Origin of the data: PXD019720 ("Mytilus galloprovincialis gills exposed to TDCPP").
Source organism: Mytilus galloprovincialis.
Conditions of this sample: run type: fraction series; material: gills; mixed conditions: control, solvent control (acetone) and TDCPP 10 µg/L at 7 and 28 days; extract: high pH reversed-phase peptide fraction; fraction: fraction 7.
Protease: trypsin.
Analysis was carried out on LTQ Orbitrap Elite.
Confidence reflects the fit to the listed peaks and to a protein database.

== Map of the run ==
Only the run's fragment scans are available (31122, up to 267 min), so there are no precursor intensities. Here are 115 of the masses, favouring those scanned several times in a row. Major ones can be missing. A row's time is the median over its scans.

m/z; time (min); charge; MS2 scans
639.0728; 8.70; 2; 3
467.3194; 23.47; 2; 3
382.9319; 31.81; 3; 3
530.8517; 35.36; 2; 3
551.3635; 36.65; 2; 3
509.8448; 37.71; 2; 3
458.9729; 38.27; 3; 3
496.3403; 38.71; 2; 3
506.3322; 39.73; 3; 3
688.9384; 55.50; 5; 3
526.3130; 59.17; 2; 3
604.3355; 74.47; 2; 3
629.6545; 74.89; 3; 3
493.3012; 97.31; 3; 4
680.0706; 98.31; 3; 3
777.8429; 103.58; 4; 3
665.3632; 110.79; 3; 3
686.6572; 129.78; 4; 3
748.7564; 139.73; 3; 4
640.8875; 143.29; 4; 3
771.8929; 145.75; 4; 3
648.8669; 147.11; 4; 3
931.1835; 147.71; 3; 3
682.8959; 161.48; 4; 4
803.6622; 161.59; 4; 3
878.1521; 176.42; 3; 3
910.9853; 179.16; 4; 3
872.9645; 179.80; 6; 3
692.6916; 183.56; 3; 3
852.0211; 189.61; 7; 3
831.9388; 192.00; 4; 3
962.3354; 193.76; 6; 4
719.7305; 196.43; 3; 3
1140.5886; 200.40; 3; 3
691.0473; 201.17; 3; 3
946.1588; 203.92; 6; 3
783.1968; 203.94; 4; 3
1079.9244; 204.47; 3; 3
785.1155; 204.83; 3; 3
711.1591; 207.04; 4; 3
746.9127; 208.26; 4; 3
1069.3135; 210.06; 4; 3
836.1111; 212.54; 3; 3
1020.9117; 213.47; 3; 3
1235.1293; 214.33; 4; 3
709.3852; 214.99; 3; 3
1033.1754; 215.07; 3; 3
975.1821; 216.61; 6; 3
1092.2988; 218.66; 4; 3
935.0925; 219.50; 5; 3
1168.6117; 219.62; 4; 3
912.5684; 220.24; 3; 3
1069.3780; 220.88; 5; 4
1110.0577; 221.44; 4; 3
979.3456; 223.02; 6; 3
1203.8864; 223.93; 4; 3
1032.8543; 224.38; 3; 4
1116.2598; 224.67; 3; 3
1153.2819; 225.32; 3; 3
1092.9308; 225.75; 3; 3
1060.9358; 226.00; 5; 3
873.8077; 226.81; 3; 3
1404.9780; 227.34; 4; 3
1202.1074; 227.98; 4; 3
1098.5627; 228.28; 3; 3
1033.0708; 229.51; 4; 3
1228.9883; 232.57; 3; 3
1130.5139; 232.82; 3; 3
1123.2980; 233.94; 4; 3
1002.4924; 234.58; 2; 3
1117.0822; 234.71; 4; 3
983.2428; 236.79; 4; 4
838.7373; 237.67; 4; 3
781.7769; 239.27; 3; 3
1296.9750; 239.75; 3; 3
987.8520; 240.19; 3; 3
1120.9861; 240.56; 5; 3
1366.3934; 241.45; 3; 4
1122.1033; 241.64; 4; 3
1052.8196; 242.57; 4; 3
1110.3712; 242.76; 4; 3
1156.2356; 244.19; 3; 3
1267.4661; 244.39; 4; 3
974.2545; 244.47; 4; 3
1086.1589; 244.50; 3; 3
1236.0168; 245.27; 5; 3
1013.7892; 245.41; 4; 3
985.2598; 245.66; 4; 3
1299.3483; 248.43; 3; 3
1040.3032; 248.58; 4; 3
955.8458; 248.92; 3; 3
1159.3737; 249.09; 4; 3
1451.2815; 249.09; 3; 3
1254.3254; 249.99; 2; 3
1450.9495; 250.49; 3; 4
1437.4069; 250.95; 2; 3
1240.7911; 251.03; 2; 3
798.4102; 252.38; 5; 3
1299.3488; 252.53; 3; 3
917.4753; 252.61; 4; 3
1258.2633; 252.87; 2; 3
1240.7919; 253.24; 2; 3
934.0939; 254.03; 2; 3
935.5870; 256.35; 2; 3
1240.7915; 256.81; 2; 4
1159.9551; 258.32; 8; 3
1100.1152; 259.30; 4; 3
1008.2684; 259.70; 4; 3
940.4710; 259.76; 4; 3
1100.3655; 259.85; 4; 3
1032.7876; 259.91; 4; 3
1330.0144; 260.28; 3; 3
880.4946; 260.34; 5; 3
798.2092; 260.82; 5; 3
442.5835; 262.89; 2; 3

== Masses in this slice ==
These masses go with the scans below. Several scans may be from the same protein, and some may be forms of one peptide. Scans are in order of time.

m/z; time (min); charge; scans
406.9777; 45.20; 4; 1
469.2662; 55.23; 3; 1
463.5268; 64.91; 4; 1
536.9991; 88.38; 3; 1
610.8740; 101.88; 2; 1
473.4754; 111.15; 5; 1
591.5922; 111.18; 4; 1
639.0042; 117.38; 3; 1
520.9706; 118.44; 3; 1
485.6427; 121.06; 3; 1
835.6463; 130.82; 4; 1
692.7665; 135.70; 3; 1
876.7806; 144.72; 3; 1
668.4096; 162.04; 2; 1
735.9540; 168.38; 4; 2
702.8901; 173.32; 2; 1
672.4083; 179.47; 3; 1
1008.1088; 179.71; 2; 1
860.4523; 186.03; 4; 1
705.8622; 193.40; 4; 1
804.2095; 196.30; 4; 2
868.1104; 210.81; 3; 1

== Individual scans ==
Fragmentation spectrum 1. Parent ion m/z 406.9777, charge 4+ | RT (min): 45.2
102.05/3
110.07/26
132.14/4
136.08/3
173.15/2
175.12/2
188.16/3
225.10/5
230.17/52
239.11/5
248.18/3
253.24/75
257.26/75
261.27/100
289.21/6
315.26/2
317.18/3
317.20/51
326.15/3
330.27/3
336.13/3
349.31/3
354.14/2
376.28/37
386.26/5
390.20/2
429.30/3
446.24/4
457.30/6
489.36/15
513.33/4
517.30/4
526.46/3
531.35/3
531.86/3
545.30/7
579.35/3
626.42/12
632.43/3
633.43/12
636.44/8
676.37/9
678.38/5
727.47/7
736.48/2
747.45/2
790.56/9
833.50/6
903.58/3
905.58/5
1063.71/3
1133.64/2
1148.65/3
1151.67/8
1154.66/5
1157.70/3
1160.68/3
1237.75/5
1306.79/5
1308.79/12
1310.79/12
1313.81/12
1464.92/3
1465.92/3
ID: [+229.1629]-SPMESHTHIK[+229.1629]
Conf.: almost certain
Next best: -
Protein: Uncharacterized protein (MGAL_10B055307, A0A8B6CAM7)
Peak labels: cleaved tag = 230.17 | b(1) = 317.20 | y(1) = 376.28 | immonium H = 110.07 | y(2) = 489.36 | y(3) = 626.42 | y(4) = 727.47 | b(3) = 545.30 | a(1) = 289.21 | a(2) = 386.26 | a(3) = 517.30 | immonium E = 102.05 | int SHT = 326.15 | int ESH-H2O = 336.13 | int ESH = 354.14

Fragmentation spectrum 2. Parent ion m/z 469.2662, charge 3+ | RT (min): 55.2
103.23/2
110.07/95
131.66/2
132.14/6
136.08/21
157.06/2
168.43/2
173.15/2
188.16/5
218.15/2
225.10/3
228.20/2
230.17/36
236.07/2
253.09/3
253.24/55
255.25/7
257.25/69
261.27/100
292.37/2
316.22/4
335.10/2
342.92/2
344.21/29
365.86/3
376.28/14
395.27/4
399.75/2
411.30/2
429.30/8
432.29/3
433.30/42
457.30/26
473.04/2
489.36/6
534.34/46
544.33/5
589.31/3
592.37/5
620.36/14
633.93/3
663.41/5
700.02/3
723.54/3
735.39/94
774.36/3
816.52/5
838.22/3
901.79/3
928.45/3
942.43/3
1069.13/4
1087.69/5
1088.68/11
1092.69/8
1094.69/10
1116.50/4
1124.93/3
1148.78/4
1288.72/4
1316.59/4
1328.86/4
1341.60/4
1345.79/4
ID: [+229.1629]-NIYDHTGK[+229.1629]
Conf.: almost certain
Next best: -
Protein: Putative C1q domain containing protein MgC1q44 (MgC1q44, F0V481)
Peak labels: immonium H = 110.07 | b(4) = 735.39 | y(3) = 534.34 | y(2) = 433.30 | cleaved tag = 230.17 | b(1) = 344.21 | b(2) = 457.30 | immonium Y = 136.08 | b(3) = 620.36 | y(1) = 376.28 | a(2) = 429.30 | a(3) = 592.37 | a(1) = 316.22 | int DH-CO = 225.10 | int DH = 253.09

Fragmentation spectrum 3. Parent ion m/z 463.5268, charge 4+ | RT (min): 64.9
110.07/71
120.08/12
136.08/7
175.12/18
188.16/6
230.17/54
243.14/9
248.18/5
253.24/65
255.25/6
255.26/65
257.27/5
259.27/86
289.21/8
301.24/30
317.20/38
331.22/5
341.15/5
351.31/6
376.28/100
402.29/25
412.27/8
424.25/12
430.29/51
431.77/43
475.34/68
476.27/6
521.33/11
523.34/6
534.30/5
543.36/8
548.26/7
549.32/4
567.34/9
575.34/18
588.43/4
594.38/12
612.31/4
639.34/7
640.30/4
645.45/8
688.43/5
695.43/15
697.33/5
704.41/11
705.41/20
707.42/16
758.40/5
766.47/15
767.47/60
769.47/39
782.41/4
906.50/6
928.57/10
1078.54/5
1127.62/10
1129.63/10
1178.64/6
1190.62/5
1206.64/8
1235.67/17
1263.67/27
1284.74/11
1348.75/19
ID: [+229.1629]-SIHAERPGEGIVK[+229.1629]
Conf.: almost certain
Next best: -
Protein: UspA domain-containing protein (MGAL_10B083683, A0A8B6GGW1)
Peak labels: y(1) = 376.28 | immonium H = 110.07 | y(2) = 475.34 | cleaved tag = 230.17 | b(2) = 430.29 | b(1) = 317.20 | b(10) = 1263.67 | a(2) = 402.29 | a(10) = 1235.67 | y(10) = 1284.74 | y(7) = 928.57 | b(3) = 567.34 | a(1) = 289.21 | y(4) = 645.45 | b(2)-H2O = 412.27 | b(9) = 1206.64 | b(6)-NH3 = 906.50 | a(9) = 1178.64 | int PGEG = 341.15 | y(3) = 588.43

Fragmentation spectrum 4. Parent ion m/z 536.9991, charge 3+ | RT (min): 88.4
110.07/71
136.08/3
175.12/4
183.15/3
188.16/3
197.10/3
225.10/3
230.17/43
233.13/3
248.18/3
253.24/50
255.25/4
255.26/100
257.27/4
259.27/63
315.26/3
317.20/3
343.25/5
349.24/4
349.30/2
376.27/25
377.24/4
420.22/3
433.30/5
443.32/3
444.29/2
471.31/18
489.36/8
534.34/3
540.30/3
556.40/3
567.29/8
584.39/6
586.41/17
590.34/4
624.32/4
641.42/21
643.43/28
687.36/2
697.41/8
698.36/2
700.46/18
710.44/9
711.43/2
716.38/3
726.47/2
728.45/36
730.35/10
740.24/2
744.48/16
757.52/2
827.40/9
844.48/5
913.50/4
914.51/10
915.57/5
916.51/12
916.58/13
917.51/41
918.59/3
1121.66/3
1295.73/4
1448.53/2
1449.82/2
ID: [+229.1629]-LQIGSHTGPIK[+229.1629]
Conf.: almost certain
Next best: -
Protein: 5'-nucleotidase (MGAL_10B049429, A0A8B6F3T1)
Peak labels: immonium H = 110.07 | cleaved tag = 230.17 | b(5) = 728.45 | y(4) = 643.43 | y(1) = 376.27 | b(4) = 641.42 | b(2) = 471.31 | a(5) = 700.46 | y(3) = 586.41 | y(5) = 744.48 | b(5)-H2O = 710.44 | y(2) = 489.36 | b(3) = 584.39 | b(1) = 343.25 | a(3) = 556.40 | a(1) = 315.26 | a(2) = 443.32 | y(5)-H2O = 726.47

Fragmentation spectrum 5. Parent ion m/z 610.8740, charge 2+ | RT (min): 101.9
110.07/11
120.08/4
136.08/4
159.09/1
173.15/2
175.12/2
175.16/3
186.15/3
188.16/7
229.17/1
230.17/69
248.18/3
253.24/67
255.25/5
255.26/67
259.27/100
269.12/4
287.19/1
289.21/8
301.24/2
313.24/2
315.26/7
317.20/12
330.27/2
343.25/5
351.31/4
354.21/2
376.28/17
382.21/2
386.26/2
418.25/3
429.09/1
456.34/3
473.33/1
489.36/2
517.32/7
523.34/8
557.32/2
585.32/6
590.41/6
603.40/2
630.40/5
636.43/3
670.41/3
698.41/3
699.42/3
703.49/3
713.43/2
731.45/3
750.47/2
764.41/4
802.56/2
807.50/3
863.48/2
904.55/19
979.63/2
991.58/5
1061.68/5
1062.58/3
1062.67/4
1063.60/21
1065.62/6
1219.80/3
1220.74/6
ID: [+229.1629]-SPGNIFK[+229.1629]
Conf.: almost certain
Next best: -
Protein: Uncharacterized protein (MGAL_10B058589, A0A8B6E3I5)
Peak labels: cleaved tag = 230.17 | y(6) = 904.55 | y(1) = 376.28 | b(1) = 317.20 | y(2) = 523.34 | a(1) = 289.21 | p = 1220.74 | b(4) = 585.32 | immonium F = 120.08 | b(5) = 698.41 | a(5) = 670.41 | y(5) = 807.50 | y(3) = 636.43 | a(2) = 386.26 | y(4) = 750.47 | a(4) = 557.32

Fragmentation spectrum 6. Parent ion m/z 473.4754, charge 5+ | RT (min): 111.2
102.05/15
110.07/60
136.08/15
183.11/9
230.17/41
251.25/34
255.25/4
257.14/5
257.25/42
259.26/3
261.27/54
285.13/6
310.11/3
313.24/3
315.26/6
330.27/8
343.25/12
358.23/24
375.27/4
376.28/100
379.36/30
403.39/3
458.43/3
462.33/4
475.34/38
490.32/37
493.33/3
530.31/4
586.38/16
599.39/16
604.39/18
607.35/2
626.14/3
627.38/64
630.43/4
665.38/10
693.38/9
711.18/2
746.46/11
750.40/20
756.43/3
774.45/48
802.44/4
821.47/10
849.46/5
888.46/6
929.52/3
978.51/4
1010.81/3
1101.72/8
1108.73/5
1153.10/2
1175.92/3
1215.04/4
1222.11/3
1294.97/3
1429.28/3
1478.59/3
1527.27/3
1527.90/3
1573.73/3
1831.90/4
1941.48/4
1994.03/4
ID: [+229.1629]-LFHFHGDK[+229.1629]YGVEVK[+229.1629]
Conf.: almost certain
Next best: -
Protein: Actin-modulator (MGAL_10B052904, A0A8B6HHG6)
Peak labels: y(1) = 376.28 | b(3) = 627.38 | immonium H = 110.07 | b(4) = 774.45 | cleaved tag = 230.17 | y(2) = 475.34 | b(2) = 490.32 | y(3) = 604.39 | y(3)-H2O = 586.38 | a(3) = 599.39 | immonium Y = 136.08 | immonium E = 102.05 | b(1) = 343.25 | a(4) = 746.46 | int GDK[+229.1629]Y = 693.38 | int FH = 285.13 | a(1) = 315.26 | int FH-CO = 257.14 | b(9)++ = 802.44 | a(2) = 462.33 | int GDK[+229.1629] = 530.31 | int HGD = 310.11 | b(4)-H2O = 756.43

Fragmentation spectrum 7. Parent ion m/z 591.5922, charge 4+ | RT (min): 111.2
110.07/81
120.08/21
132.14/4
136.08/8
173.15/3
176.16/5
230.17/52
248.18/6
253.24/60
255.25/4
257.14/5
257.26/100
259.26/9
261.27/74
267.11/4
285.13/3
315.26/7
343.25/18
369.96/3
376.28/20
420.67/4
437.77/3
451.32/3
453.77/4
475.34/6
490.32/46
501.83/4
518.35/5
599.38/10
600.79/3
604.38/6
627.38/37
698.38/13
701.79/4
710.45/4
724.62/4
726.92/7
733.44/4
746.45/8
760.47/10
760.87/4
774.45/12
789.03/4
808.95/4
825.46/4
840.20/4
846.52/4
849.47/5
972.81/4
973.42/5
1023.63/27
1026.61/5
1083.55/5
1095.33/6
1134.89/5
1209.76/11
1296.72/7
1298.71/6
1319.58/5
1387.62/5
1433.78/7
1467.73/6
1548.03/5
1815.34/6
The same neutral mass as scan 6, at another charge and at about the same time. The peaks in common include that scan's b(1), b(2), b(3), b(4), y(1), y(2) and y(3).
ID: [+229.1629]-LFHFHGDK[+229.1629]YGVEVK[+229.1629]
Conf.: almost certain
Next best: -
Protein: Actin-modulator (MGAL_10B052904, A0A8B6HHG6)
Peak labels: immonium H = 110.07 | cleaved tag = 230.17 | b(2) = 490.32 | b(3) = 627.38 | immonium F = 120.08 | y(1) = 376.28 | b(1) = 343.25 | b(4) = 774.45 | a(3) = 599.38 | y(5) = 760.47 | a(4) = 746.45 | immonium Y = 136.08 | a(1) = 315.26 | y(9)++ = 726.92 | y(3) = 604.38 | y(2) = 475.34 | b(7) = 1083.55

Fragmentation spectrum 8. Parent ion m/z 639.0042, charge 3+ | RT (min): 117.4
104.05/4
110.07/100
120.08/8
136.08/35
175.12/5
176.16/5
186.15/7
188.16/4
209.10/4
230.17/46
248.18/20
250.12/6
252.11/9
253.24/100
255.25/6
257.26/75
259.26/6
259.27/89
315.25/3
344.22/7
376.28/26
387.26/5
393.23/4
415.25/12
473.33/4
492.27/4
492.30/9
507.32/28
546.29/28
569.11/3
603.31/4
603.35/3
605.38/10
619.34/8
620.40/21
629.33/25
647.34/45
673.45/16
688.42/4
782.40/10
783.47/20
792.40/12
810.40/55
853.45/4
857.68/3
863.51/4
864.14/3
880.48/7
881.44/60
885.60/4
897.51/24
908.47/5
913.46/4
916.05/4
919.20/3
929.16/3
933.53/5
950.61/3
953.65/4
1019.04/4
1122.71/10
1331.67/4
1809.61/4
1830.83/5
ID: [+229.1629]-NAMTYAHNYLMK[+229.1629]
Conf.: almost certain
Next best: -
Protein: Actin-modulator (MGAL_10B052904, A0A8B6HHG6)
Peak labels: immonium H = 110.07 | b(6) = 881.44 | b(5) = 810.40 | cleaved tag = 230.17 | b(4) = 647.34 | immonium Y = 136.08 | y(2) = 507.32 | b(3) = 546.29 | y(1) = 376.28 | b(4)-H2O = 629.33 | y(5) = 897.51 | y(3) = 620.40 | y(4) = 783.47 | b(5)-H2O = 792.40 | b(2) = 415.25 | a(5) = 782.40 | int HN = 252.11 | a(4) = 619.34 | y(5)-NH3 = 880.48 | b(1) = 344.22 | a(2) = 387.26 | immonium M = 104.05 | a(6) = 853.45 | int AH = 209.10

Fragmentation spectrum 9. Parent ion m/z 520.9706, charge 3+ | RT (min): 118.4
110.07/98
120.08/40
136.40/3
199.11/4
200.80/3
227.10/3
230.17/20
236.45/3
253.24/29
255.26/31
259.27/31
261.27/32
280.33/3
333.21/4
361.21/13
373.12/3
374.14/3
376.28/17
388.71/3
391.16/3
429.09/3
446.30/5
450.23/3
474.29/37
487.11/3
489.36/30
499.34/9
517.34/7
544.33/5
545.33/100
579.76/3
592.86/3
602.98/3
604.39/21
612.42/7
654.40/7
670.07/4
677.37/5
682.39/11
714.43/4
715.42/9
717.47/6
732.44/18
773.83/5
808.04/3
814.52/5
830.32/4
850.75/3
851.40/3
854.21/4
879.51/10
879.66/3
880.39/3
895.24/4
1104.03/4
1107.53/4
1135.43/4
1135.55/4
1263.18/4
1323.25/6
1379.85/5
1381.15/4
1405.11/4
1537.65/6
ID: [+229.1629]-MLAHFQDLK[+229.1629]
Conf.: almost certain
Next best: -
Protein: Dynein regulatory complex subunit 2 (MGAL_10B079140, A0A8B6DBU9)
Peak labels: b(3) = 545.33 | immonium H = 110.07 | immonium F = 120.08 | b(2) = 474.29 | y(2) = 489.36 | y(3) = 604.39 | cleaved tag = 230.17 | y(4) = 732.44 | y(1) = 376.28 | b(1) = 361.21 | b(4) = 682.39 | y(5) = 879.51 | y(4)-NH3 = 715.42 | a(4) = 654.40 | a(3) = 517.34 | a(2) = 446.30 | a(1) = 333.21 | y(4)-H2O = 714.43 | int FQD = 391.16
Another precursor seems to contribute: [+229.1629]-IGVLHPEVLK[+229.1629] (3+, m/z 521.67): b(3) = 499.34 | b(4) = 612.42 | y(4) = 717.47 | y(5) = 814.52

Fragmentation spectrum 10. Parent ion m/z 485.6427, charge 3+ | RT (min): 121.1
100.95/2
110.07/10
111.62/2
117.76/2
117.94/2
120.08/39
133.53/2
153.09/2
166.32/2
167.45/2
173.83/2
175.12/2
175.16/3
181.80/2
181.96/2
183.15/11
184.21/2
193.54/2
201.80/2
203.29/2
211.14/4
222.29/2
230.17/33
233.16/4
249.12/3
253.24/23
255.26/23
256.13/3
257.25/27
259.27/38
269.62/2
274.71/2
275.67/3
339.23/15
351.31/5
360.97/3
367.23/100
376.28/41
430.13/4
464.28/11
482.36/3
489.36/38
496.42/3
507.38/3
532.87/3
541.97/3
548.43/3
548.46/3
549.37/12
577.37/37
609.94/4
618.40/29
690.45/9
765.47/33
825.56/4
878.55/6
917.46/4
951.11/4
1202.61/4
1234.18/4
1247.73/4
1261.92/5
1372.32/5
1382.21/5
ID: [+229.1629]-HPLIFEIK[+229.1629]
Conf.: almost certain
Next best: -
Protein: Exonuclease 3'-5' domain-containing protein 1 (MGAL_10B051288, A0A8B6F5C1)
Peak labels: b(1) = 367.23 | y(1) = 376.28 | immonium F = 120.08 | y(2) = 489.36 | b(3) = 577.37 | cleaved tag = 230.17 | y(4) = 765.47 | y(3) = 618.40 | a(1) = 339.23 | a(3) = 549.37 | b(2) = 464.28 | int PL-CO = 183.15 | immonium H = 110.07 | b(4) = 690.45 | y(5) = 878.55 | int PL = 211.14

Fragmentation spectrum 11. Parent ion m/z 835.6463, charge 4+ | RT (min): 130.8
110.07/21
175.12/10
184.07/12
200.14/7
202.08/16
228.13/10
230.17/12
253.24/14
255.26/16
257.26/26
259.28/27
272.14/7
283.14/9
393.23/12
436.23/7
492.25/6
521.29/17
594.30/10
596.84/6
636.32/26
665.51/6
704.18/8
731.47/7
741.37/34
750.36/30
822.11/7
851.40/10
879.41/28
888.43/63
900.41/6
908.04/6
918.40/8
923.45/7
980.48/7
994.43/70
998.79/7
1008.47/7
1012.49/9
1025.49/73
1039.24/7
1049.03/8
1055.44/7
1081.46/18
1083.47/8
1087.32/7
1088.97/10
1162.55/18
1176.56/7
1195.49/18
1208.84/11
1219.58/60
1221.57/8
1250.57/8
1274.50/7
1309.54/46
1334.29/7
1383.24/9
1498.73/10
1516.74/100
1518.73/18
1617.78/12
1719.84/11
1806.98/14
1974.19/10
ID: [+229.1629]-YQDNEDSNNINSVTPSIGHHFFGTFNR
Conf.: almost certain
Next best: -
Protein: Apextrin C-terminal domain-containing protein (AM593_05886, A0A3L5TUL4)
Peak labels: y(13) = 1516.74 | y(8) = 1025.49 | b(6) = 994.43 | y(7) = 888.43 | y(10) = 1219.58 | b(9) = 1309.54 | y(6) = 741.37 | b(4) = 750.36 | b(5) = 879.41 | b(3) = 636.32 | immonium H = 110.07 | b(7) = 1081.46 | y(9) = 1162.55 | b(2) = 521.29 | int SN = 202.08 | int SN-H2O = 184.07 | b(1) = 393.23 | y(14) = 1617.78 | cleaved tag = 230.17 | a(5) = 851.40 | y(1) = 175.12 | y(5) = 594.30 | y(13)-H2O = 1498.73 | int NI = 228.13 | int NI-CO = 200.14 | y(8)-NH3 = 1008.47 | y(3) = 436.23 | y(2)-NH3 = 272.14 | int PSIGH = 492.25

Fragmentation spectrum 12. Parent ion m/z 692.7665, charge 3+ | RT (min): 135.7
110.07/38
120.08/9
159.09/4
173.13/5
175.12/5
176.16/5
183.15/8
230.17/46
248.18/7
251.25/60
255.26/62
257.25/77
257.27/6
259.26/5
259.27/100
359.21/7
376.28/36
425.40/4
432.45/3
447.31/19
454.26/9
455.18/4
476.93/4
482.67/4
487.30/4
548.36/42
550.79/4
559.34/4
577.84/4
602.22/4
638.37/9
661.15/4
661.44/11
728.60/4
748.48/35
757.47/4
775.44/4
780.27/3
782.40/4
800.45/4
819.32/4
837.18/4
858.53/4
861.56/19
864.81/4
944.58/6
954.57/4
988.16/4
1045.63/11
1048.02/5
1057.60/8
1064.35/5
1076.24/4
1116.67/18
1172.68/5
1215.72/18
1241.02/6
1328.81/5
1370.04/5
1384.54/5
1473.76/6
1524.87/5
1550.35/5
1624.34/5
ID: [+229.1629]-EK[+229.1629]VETAVLSITAK[+229.1629]
Conf.: almost certain
Next best: -
Protein: 26S proteasome regulatory subunit N2 (MGAL_10B062801, A0A8B6GSK5)
Peak labels: cleaved tag = 230.17 | y(3) = 548.36 | y(1) = 376.28 | y(5) = 748.48 | y(6) = 861.56 | y(2) = 447.31 | b(6) = 1116.67 | b(7) = 1215.72 | y(4) = 661.44 | b(5) = 1045.63 | b(1) = 359.21 | b(4) = 944.58 | b(8) = 1328.81

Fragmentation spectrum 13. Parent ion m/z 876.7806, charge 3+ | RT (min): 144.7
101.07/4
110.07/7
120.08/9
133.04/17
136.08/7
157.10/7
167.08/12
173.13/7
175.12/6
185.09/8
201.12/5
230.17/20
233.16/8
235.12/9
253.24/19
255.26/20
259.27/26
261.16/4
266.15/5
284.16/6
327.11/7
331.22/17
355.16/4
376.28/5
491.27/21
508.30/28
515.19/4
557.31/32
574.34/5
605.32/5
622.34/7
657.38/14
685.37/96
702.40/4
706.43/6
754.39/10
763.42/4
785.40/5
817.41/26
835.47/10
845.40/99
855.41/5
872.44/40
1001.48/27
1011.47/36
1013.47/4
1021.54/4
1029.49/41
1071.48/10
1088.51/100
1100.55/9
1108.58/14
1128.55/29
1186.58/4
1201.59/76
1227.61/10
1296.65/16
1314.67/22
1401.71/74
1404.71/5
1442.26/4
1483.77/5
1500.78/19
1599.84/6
ID: [+229.1629]-TPEQC[+57.0215]PSVVSLLSESYNPHVR
Conf.: almost certain
Next best: -
Protein: 26S proteasome regulatory subunit N2 (MGAL_10B062801, A0A8B6GSK5)
Peak labels: y(9) = 1088.51 | b(5) = 845.40 | b(4) = 685.37 | y(10) = 1201.59 | y(12) = 1401.71 | b(7) = 1029.49 | y(7) = 872.44 | b(7)-H2O = 1011.47 | b(3) = 557.31 | b(8) = 1128.55 | y(4) = 508.30 | y(8) = 1001.48 | a(5) = 817.41 | p++ = 1314.67 | y(4)-NH3 = 491.27 | cleaved tag = 230.17 | y(13) = 1500.78 | b(1) = 331.22 | immonium C(cam) = 133.04 | b(10)-H2O = 1296.65 | a(4) = 657.38 | int PS-H2O = 167.08 | y(9)-NH3 = 1071.48 | int PH = 235.12 | int PS = 185.09 | immonium Y = 136.08 | int SL-CO = 173.13 | int PS-CO = 157.10 | immonium H = 110.07 | y(5) = 622.34 | y(1) = 175.12 | int PSV = 284.16 | y(14) = 1599.84 | int PSV-H2O = 266.15 | y(6) = 785.40 | int SL = 201.12 | y(7)-NH3 = 855.41 | y(5)-NH3 = 605.32 | immonium Q = 101.07 | int PEQC[+57.0215] = 515.19 | int PEQ = 355.16

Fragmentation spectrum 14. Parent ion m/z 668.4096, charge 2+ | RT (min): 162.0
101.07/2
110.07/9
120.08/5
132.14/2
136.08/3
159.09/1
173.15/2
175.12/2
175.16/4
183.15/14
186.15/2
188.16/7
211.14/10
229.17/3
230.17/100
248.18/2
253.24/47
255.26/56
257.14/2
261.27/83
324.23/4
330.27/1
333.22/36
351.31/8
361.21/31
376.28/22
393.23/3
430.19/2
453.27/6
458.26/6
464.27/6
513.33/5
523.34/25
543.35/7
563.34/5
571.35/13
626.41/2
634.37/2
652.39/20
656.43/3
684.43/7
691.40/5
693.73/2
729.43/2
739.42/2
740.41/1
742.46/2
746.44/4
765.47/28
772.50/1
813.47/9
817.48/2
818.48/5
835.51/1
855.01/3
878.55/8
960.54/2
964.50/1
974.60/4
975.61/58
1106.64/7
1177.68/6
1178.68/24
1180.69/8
ID: [+229.1629]-MPILEFK[+229.1629]
Conf.: almost certain
Next best: -
Protein: 26S proteasome regulatory subunit N2 (MGAL_10B062801, A0A8B6GSK5)
Peak labels: cleaved tag = 230.17 | y(6) = 975.61 | a(1) = 333.22 | b(1) = 361.21 | y(4) = 765.47 | y(2) = 523.34 | y(1) = 376.28 | y(3) = 652.39 | b(3) = 571.35 | b(5) = 813.47 | y(5) = 878.55 | b(4) = 684.43 | a(3) = 543.35 | b(2) = 458.26 | int PILE = 453.27 | immonium F = 120.08 | int PIL = 324.23 | a(4) = 656.43 | y(3)-H2O = 634.37 | b(6) = 960.54

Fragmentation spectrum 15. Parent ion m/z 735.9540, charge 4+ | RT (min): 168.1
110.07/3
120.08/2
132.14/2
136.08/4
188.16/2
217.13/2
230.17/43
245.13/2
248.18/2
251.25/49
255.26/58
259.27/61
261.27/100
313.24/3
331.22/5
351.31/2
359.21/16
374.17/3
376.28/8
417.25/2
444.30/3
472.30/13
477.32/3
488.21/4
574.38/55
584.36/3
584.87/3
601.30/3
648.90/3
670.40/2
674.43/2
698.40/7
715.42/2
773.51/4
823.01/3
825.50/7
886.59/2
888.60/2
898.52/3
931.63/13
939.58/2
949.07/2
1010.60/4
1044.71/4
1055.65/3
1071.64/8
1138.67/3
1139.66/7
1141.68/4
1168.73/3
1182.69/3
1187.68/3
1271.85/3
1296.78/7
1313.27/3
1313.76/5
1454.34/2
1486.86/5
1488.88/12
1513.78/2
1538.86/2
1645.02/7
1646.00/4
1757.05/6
ID: [+229.1629]-ELPEK[+229.1629]LQPFENLLK[+229.1629]PTK[+229.1629]
Conf.: almost certain
Next best: -
Protein: glutathione transferase (MGAL_10B017881, A0A8B6DSG8)
Peak labels: y(3) = 574.38 | cleaved tag = 230.17 | b(1) = 359.21 | b(2) = 472.30 | y(4) = 931.63 | y(1) = 376.28 | y(10) = 1645.02 | b(4) = 698.40 | int PEK[+229.1629]LQ = 825.50 | b(7) = 1296.78 | a(1) = 331.22 | int PFEN = 488.21 | y(5) = 1044.71 | y(2) = 477.32 | b(6)++ = 584.87 | y(10)++ = 823.01 | b(6) = 1168.73 | int PFENL = 601.30 | b(7)++ = 648.90 | b(5) = 1055.65 | int PEK[+229.1629] = 584.36 | y(7) = 1271.85 | a(2) = 444.30 | int PFE = 374.17 | a(4) = 670.40 | immonium F = 120.08

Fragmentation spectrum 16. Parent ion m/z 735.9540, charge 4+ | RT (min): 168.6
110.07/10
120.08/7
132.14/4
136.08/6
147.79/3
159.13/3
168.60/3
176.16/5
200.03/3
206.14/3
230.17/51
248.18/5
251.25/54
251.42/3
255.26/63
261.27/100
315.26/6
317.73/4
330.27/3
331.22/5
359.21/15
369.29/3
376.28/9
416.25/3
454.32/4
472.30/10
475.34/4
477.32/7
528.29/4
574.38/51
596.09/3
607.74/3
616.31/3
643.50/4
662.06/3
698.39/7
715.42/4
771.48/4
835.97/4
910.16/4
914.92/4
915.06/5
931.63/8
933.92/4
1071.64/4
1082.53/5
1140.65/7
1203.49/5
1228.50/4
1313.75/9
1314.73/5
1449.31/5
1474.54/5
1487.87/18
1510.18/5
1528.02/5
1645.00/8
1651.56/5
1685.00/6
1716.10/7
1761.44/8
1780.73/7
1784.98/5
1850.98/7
The same precursor as scan 15 and at about the same time. The peaks in common include scan 15's b(1), b(2), b(4), y(1), y(2), y(3), y(4) and y(10).
ID: [+229.1629]-ELPEK[+229.1629]LQPFENLLK[+229.1629]PTK[+229.1629]
Conf.: almost certain
Next best: -
Protein: glutathione transferase (MGAL_10B017881, A0A8B6DSG8)
Peak labels: y(3) = 574.38 | cleaved tag = 230.17 | b(1) = 359.21 | b(2) = 472.30 | y(1) = 376.28 | y(4) = 931.63 | y(10) = 1645.00 | y(2) = 477.32 | b(4) = 698.39 | immonium F = 120.08 | a(1) = 331.22

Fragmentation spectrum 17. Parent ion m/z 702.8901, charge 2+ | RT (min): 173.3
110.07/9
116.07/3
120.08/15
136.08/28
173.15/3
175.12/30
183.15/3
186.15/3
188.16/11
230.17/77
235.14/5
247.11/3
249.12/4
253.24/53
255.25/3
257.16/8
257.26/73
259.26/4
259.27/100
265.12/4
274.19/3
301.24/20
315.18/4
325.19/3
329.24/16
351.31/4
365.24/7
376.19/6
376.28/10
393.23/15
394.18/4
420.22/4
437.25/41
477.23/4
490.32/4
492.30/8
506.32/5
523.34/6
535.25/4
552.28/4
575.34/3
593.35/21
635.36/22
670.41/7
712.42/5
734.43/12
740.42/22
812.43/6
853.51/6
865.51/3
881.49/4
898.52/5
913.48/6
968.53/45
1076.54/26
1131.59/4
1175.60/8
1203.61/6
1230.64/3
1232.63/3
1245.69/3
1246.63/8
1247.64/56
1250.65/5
ID: [+229.1629]-VYTFLDYVR
Conf.: almost certain
Next best: -
Protein: C2 domain-containing protein (MGAL_10B045130, A0A8B6EBS6)
Peak labels: cleaved tag = 230.17 | b(6) = 968.53 | y(3) = 437.25 | y(1) = 175.12 | immonium Y = 136.08 | y(8) = 1076.54 | b(4) = 740.42 | b(3) = 593.35 | a(1) = 301.24 | b(1) = 329.24 | immonium F = 120.08 | y(2)-NH3 = 257.16 | b(2) = 492.30 | y(6) = 812.43 | y(7) = 913.48 | int FLD = 376.19 | a(4) = 712.42 | int TFLD = 477.23 | y(3)-NH3 = 420.22 | b(7) = 1131.59 | y(4)-NH3 = 535.25 | y(4) = 552.28 | b(3)-H2O = 575.34 | y(2) = 274.19

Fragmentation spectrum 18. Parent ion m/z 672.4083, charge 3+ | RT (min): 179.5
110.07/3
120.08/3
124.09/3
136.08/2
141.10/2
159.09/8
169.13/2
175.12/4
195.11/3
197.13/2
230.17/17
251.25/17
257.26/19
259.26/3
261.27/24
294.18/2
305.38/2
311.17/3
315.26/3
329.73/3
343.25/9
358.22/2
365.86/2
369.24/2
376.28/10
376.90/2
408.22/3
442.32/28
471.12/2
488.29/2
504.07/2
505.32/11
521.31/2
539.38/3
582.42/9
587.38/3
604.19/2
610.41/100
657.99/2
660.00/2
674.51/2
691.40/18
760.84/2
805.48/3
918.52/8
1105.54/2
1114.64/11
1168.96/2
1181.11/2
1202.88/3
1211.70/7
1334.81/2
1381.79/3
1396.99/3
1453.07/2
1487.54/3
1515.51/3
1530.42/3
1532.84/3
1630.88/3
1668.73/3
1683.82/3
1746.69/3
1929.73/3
ID: [+229.1629]-LVPAPPPPVNIWEK[+229.1629]
Conf.: almost certain
Next best: -
Protein: Uncharacterized protein (MGAL_10B055307, A0A8B6CAM7)
Peak labels: b(4) = 610.41 | b(2) = 442.32 | y(3) = 691.40 | cleaved tag = 230.17 | y(2) = 505.32 | y(7) = 1114.64 | y(1) = 376.28 | b(1) = 343.25 | a(4) = 582.42 | immonium W = 159.09 | y(5) = 918.52 | y(8) = 1211.70 | b(3) = 539.38 | int PVN = 311.17 | int PP = 195.11 | a(1) = 315.26 | int PPVN = 408.22 | int PPV = 294.18 | int VP = 197.13 | int PPVNI = 521.31 | y(2)-NH3 = 488.29 | int VP-CO = 169.13

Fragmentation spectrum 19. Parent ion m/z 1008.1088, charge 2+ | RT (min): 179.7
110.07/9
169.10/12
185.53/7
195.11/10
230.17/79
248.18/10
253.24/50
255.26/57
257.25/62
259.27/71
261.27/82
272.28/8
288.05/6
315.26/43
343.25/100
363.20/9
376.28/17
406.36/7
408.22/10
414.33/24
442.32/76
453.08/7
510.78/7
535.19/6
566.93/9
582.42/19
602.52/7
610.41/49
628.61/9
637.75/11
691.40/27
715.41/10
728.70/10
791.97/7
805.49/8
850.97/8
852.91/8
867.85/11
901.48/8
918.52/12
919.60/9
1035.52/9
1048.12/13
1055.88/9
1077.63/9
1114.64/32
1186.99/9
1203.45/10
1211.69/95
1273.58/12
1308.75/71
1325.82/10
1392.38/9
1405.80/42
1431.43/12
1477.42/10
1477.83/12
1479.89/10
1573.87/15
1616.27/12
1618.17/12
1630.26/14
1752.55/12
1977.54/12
The same neutral mass as scan 18, at another charge and at about the same time. Shared peaks include scan 18's b(1), b(2), b(4), y(1), y(3), y(5), y(7) and y(8).
ID: [+229.1629]-LVPAPPPPVNIWEK[+229.1629]
Conf.: almost certain
Next best: -
Protein: Uncharacterized protein (MGAL_10B055307, A0A8B6CAM7)
Peak labels: b(1) = 343.25 | y(8) = 1211.69 | cleaved tag = 230.17 | b(2) = 442.32 | y(9) = 1308.75 | b(4) = 610.41 | a(1) = 315.26 | y(10) = 1405.80 | y(7) = 1114.64 | y(3) = 691.40 | a(2) = 414.33 | a(4) = 582.42 | y(1) = 376.28 | y(5) = 918.52 | int PA = 169.10 | int PPVN = 408.22 | int PP = 195.11 | int PAPP = 363.20

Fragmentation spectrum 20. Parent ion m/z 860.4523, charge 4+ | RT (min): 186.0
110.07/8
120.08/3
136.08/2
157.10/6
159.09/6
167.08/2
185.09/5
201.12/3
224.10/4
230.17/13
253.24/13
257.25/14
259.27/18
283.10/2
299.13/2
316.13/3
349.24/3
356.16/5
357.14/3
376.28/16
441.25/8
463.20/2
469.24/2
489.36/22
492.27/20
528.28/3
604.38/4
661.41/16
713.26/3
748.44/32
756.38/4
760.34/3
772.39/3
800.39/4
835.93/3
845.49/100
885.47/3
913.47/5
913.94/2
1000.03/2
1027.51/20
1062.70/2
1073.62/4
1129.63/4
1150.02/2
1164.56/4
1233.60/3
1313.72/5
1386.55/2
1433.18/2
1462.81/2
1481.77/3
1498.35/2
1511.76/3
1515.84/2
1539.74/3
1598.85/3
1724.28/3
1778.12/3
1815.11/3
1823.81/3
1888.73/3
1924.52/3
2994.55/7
ID: [+229.1629]-FN[+0.9840]GGGHLNHSIFWEVLSPSGGGLPSGDLK[+229.1629]
Conf.: almost certain
Next best: -
Protein: Superoxide dismutase (MGAL_10B019667, A0A8B6BVT6)
Peak labels: y(6) = 845.49 | y(5) = 748.44 | y(2) = 489.36 | b(8) = 1027.51 | b(2) = 492.27 | y(4) = 661.41 | y(1) = 376.28 | cleaved tag = 230.17 | immonium H = 110.07 | int SP-CO = 157.10 | immonium W = 159.09 | int SP = 185.09 | y(12) = 1313.72 | int PSGGG = 356.16 | b(7) = 913.47 | b(12)++ = 756.38 | y(10) = 1129.63 | b(9) = 1164.56 | b(6) = 800.39 | y(3) = 604.38 | int PSGD = 357.14 | a(7) = 885.47 | a(6) = 772.39 | b(12) = 1511.76 | int WEVL = 528.28 | a(1) = 349.24 | immonium F = 120.08 | b(10)-H2O = 1233.60 | int SI = 201.12 | int WE = 316.13 | b(14)++ = 913.94 | int PSGG = 299.13 | int FWE = 463.20 | int PSGGGL = 469.24 | int SP-H2O = 167.08

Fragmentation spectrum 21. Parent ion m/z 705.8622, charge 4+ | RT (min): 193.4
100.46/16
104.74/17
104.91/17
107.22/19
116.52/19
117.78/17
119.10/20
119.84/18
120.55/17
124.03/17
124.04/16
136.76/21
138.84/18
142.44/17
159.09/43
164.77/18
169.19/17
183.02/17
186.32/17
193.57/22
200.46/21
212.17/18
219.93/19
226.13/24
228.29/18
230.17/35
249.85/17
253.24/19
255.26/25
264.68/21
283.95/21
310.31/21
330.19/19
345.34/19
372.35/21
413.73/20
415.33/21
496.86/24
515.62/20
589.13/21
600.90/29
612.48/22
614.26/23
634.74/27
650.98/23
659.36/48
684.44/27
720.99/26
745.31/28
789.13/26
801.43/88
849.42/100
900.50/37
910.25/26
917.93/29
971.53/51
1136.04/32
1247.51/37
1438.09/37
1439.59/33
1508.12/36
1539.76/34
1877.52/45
ID: [+229.1629]-QVSDAAVAVQGSGWSWLGYNPVSGR
Conf.: about even
Next best: -
Protein: Superoxide dismutase (MGAL_10B019667, A0A8B6BVT6), if the peptide is right
Peak labels: y(8) = 849.42 | b(6) = 801.43 | b(8) = 971.53 | b(4) = 659.36 | immonium W = 159.09 | b(7) = 900.50 | cleaved tag = 230.17

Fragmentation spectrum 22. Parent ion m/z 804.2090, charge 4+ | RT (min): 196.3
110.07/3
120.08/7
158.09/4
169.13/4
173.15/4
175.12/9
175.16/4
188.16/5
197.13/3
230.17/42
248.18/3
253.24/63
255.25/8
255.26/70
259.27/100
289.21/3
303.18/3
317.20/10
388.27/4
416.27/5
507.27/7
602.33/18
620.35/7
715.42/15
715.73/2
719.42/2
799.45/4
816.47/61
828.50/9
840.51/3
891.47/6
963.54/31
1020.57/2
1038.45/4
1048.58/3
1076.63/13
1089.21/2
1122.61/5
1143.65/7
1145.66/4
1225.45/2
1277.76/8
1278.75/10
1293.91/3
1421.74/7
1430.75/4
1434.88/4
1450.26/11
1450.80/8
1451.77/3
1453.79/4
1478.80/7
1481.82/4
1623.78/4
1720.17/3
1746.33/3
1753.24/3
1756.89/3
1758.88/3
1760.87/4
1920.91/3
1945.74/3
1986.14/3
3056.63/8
ID: [+229.1629]-SVGEIIK[+229.1629]DYDSDK[+229.1629]LFPVLGFGAR
Conf.: almost certain
Next best: -
Protein: C2 domain-containing protein (MGAL_10B045130, A0A8B6EBS6)
Peak labels: y(8) = 816.47 | cleaved tag = 230.17 | y(9) = 963.54 | b(4) = 602.33 | b(5) = 715.42 | y(10) = 1076.63 | b(1) = 317.20 | b(6) = 828.50 | y(1) = 175.12 | immonium F = 120.08 | y(5) = 507.27 | y(6) = 620.35 | b(2) = 416.27 | a(2) = 388.27 | y(1)-NH3 = 158.09 | y(8)-NH3 = 799.45 | a(1) = 289.21 | y(3) = 303.18 | y(7) = 719.42

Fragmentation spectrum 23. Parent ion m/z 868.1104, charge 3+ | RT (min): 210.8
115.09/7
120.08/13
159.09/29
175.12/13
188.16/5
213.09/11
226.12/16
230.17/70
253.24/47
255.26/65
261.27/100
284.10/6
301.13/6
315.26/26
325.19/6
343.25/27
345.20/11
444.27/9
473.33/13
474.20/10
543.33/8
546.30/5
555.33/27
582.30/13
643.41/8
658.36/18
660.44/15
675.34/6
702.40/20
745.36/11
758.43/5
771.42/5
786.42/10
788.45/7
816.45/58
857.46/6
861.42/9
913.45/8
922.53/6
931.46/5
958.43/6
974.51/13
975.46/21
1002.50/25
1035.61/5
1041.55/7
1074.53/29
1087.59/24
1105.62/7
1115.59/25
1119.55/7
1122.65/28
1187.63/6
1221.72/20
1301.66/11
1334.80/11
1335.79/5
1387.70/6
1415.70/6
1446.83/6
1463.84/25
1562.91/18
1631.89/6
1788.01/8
ID: NVRPDYVSAIWNIVNWENVASR
Conf.: almost certain
Next best: -
Protein: Superoxide dismutase (MGAL_10B019667, A0A8B6BVT6)
Peak labels: y(9) = 1074.53 | immonium W = 159.09 | b(10) = 1115.59 | b(9) = 1002.50 | a(10) = 1087.59 | y(8) = 975.46 | b(5) = 582.30 | a(9) = 974.51 | y(1) = 175.12 | b(11) = 1301.66 | b(6) = 745.36 | y(7) = 861.42 | b(8)-H2O = 913.45 | a(12) = 1387.70 | y(8)-NH3 = 958.43 | y(6) = 675.34 | b(12) = 1415.70 | y(10) = 1187.63 | b(8) = 931.46 | y(5) = 546.30

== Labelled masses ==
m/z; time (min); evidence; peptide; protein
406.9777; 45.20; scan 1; [+229.1629]-SPMESHTHIK[+229.1629]; Uncharacterized protein (A0A8B6CAM7)
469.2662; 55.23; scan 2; [+229.1629]-NIYDHTGK[+229.1629]; MgC1q44
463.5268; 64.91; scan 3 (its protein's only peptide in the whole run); [+229.1629]-SIHAERPGEGIVK[+229.1629]; UspA domain-containing protein (A0A8B6GGW1) (rests on one peptide)
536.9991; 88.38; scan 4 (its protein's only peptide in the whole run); [+229.1629]-LQIGSHTGPIK[+229.1629]; 5'-nucleotidase (A0A8B6F3T1) (rests on one peptide)
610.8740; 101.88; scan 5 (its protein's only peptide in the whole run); [+229.1629]-SPGNIFK[+229.1629]; Uncharacterized protein (A0A8B6E3I5) (rests on one peptide)
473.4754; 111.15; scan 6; [+229.1629]-LFHFHGDK[+229.1629]YGVEVK[+229.1629]; Actin-modulator (A0A8B6HHG6)
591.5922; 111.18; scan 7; [+229.1629]-LFHFHGDK[+229.1629]YGVEVK[+229.1629]; Actin-modulator (A0A8B6HHG6)
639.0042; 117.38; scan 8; [+229.1629]-NAMTYAHNYLMK[+229.1629]; Actin-modulator (A0A8B6HHG6)
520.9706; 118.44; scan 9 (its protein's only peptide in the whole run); [+229.1629]-MLAHFQDLK[+229.1629]; Dynein regulatory complex subunit 2 (A0A8B6DBU9) (rests on one peptide)
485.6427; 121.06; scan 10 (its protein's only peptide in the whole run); [+229.1629]-HPLIFEIK[+229.1629]; Exonuclease 3'-5' domain-containing protein 1 (A0A8B6F5C1) (rests on one peptide)
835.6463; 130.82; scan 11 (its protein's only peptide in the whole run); [+229.1629]-YQDNEDSNNINSVTPSIGHHFFGTFNR; Apextrin C-terminal domain-containing protein (A0A3L5TUL4) (rests on one peptide)
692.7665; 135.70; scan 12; [+229.1629]-EK[+229.1629]VETAVLSITAK[+229.1629]; 26S proteasome regulatory subunit N2 (A0A8B6GSK5)
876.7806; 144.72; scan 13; [+229.1629]-TPEQC[+57.0215]PSVVSLLSESYNPHVR; 26S proteasome regulatory subunit N2 (A0A8B6GSK5)
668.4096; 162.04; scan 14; [+229.1629]-MPILEFK[+229.1629]; 26S proteasome regulatory subunit N2 (A0A8B6GSK5)
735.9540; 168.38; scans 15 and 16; [+229.1629]-ELPEK[+229.1629]LQPFENLLK[+229.1629]PTK[+229.1629]; glutathione transferase (A0A8B6DSG8)
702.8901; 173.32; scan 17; [+229.1629]-VYTFLDYVR; C2 domain-containing protein (A0A8B6EBS6)
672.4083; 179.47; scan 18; [+229.1629]-LVPAPPPPVNIWEK[+229.1629]; Uncharacterized protein (A0A8B6CAM7)
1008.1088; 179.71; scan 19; [+229.1629]-LVPAPPPPVNIWEK[+229.1629]; Uncharacterized protein (A0A8B6CAM7)
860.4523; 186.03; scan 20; [+229.1629]-FN[+0.9840]GGGHLNHSIFWEVLSPSGGGLPSGDLK[+229.1629]; Superoxide dismutase (A0A8B6BVT6)
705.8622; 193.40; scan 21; [+229.1629]-QVSDAAVAVQGSGWSWLGYNPVSGR (uncertain); Superoxide dismutase (A0A8B6BVT6), if the peptide is right
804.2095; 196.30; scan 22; [+229.1629]-SVGEIIK[+229.1629]DYDSDK[+229.1629]LFPVLGFGAR; C2 domain-containing protein (A0A8B6EBS6)
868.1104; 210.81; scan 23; NVRPDYVSAIWNIVNWENVASR; Superoxide dismutase (A0A8B6BVT6)

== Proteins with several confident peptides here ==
- Scans 1, 18 and 19: 2 peptides of Uncharacterized protein (MGAL_10B055307, A0A8B6CAM7). These scans cover residues 63-76 and 91-100 of its 234 residues.
- Scans 6, 7 and 8: 2 peptides of Actin-modulator (MGAL_10B052904, A0A8B6HHG6). These scans cover residues 167-180 and 332-343 of its 369 residues.
- Scans 12, 13 and 14: 3 peptides of 26S proteasome regulatory subunit N2 (MGAL_10B062801, A0A8B6GSK5). These scans cover residues 31-51, 199-205 and 228-240 of its 376 residues.
- Scans 17 and 22: 2 peptides of C2 domain-containing protein (MGAL_10B045130, A0A8B6EBS6). These scans cover residues 290-298 and 341-363 of its 781 residues.
- Scans 20 and 23: 2 peptides of Superoxide dismutase (MGAL_10B019667, A0A8B6BVT6). These scans cover residues 94-122 and 199-220 of its 228 residues. Scan 21 may belong here too.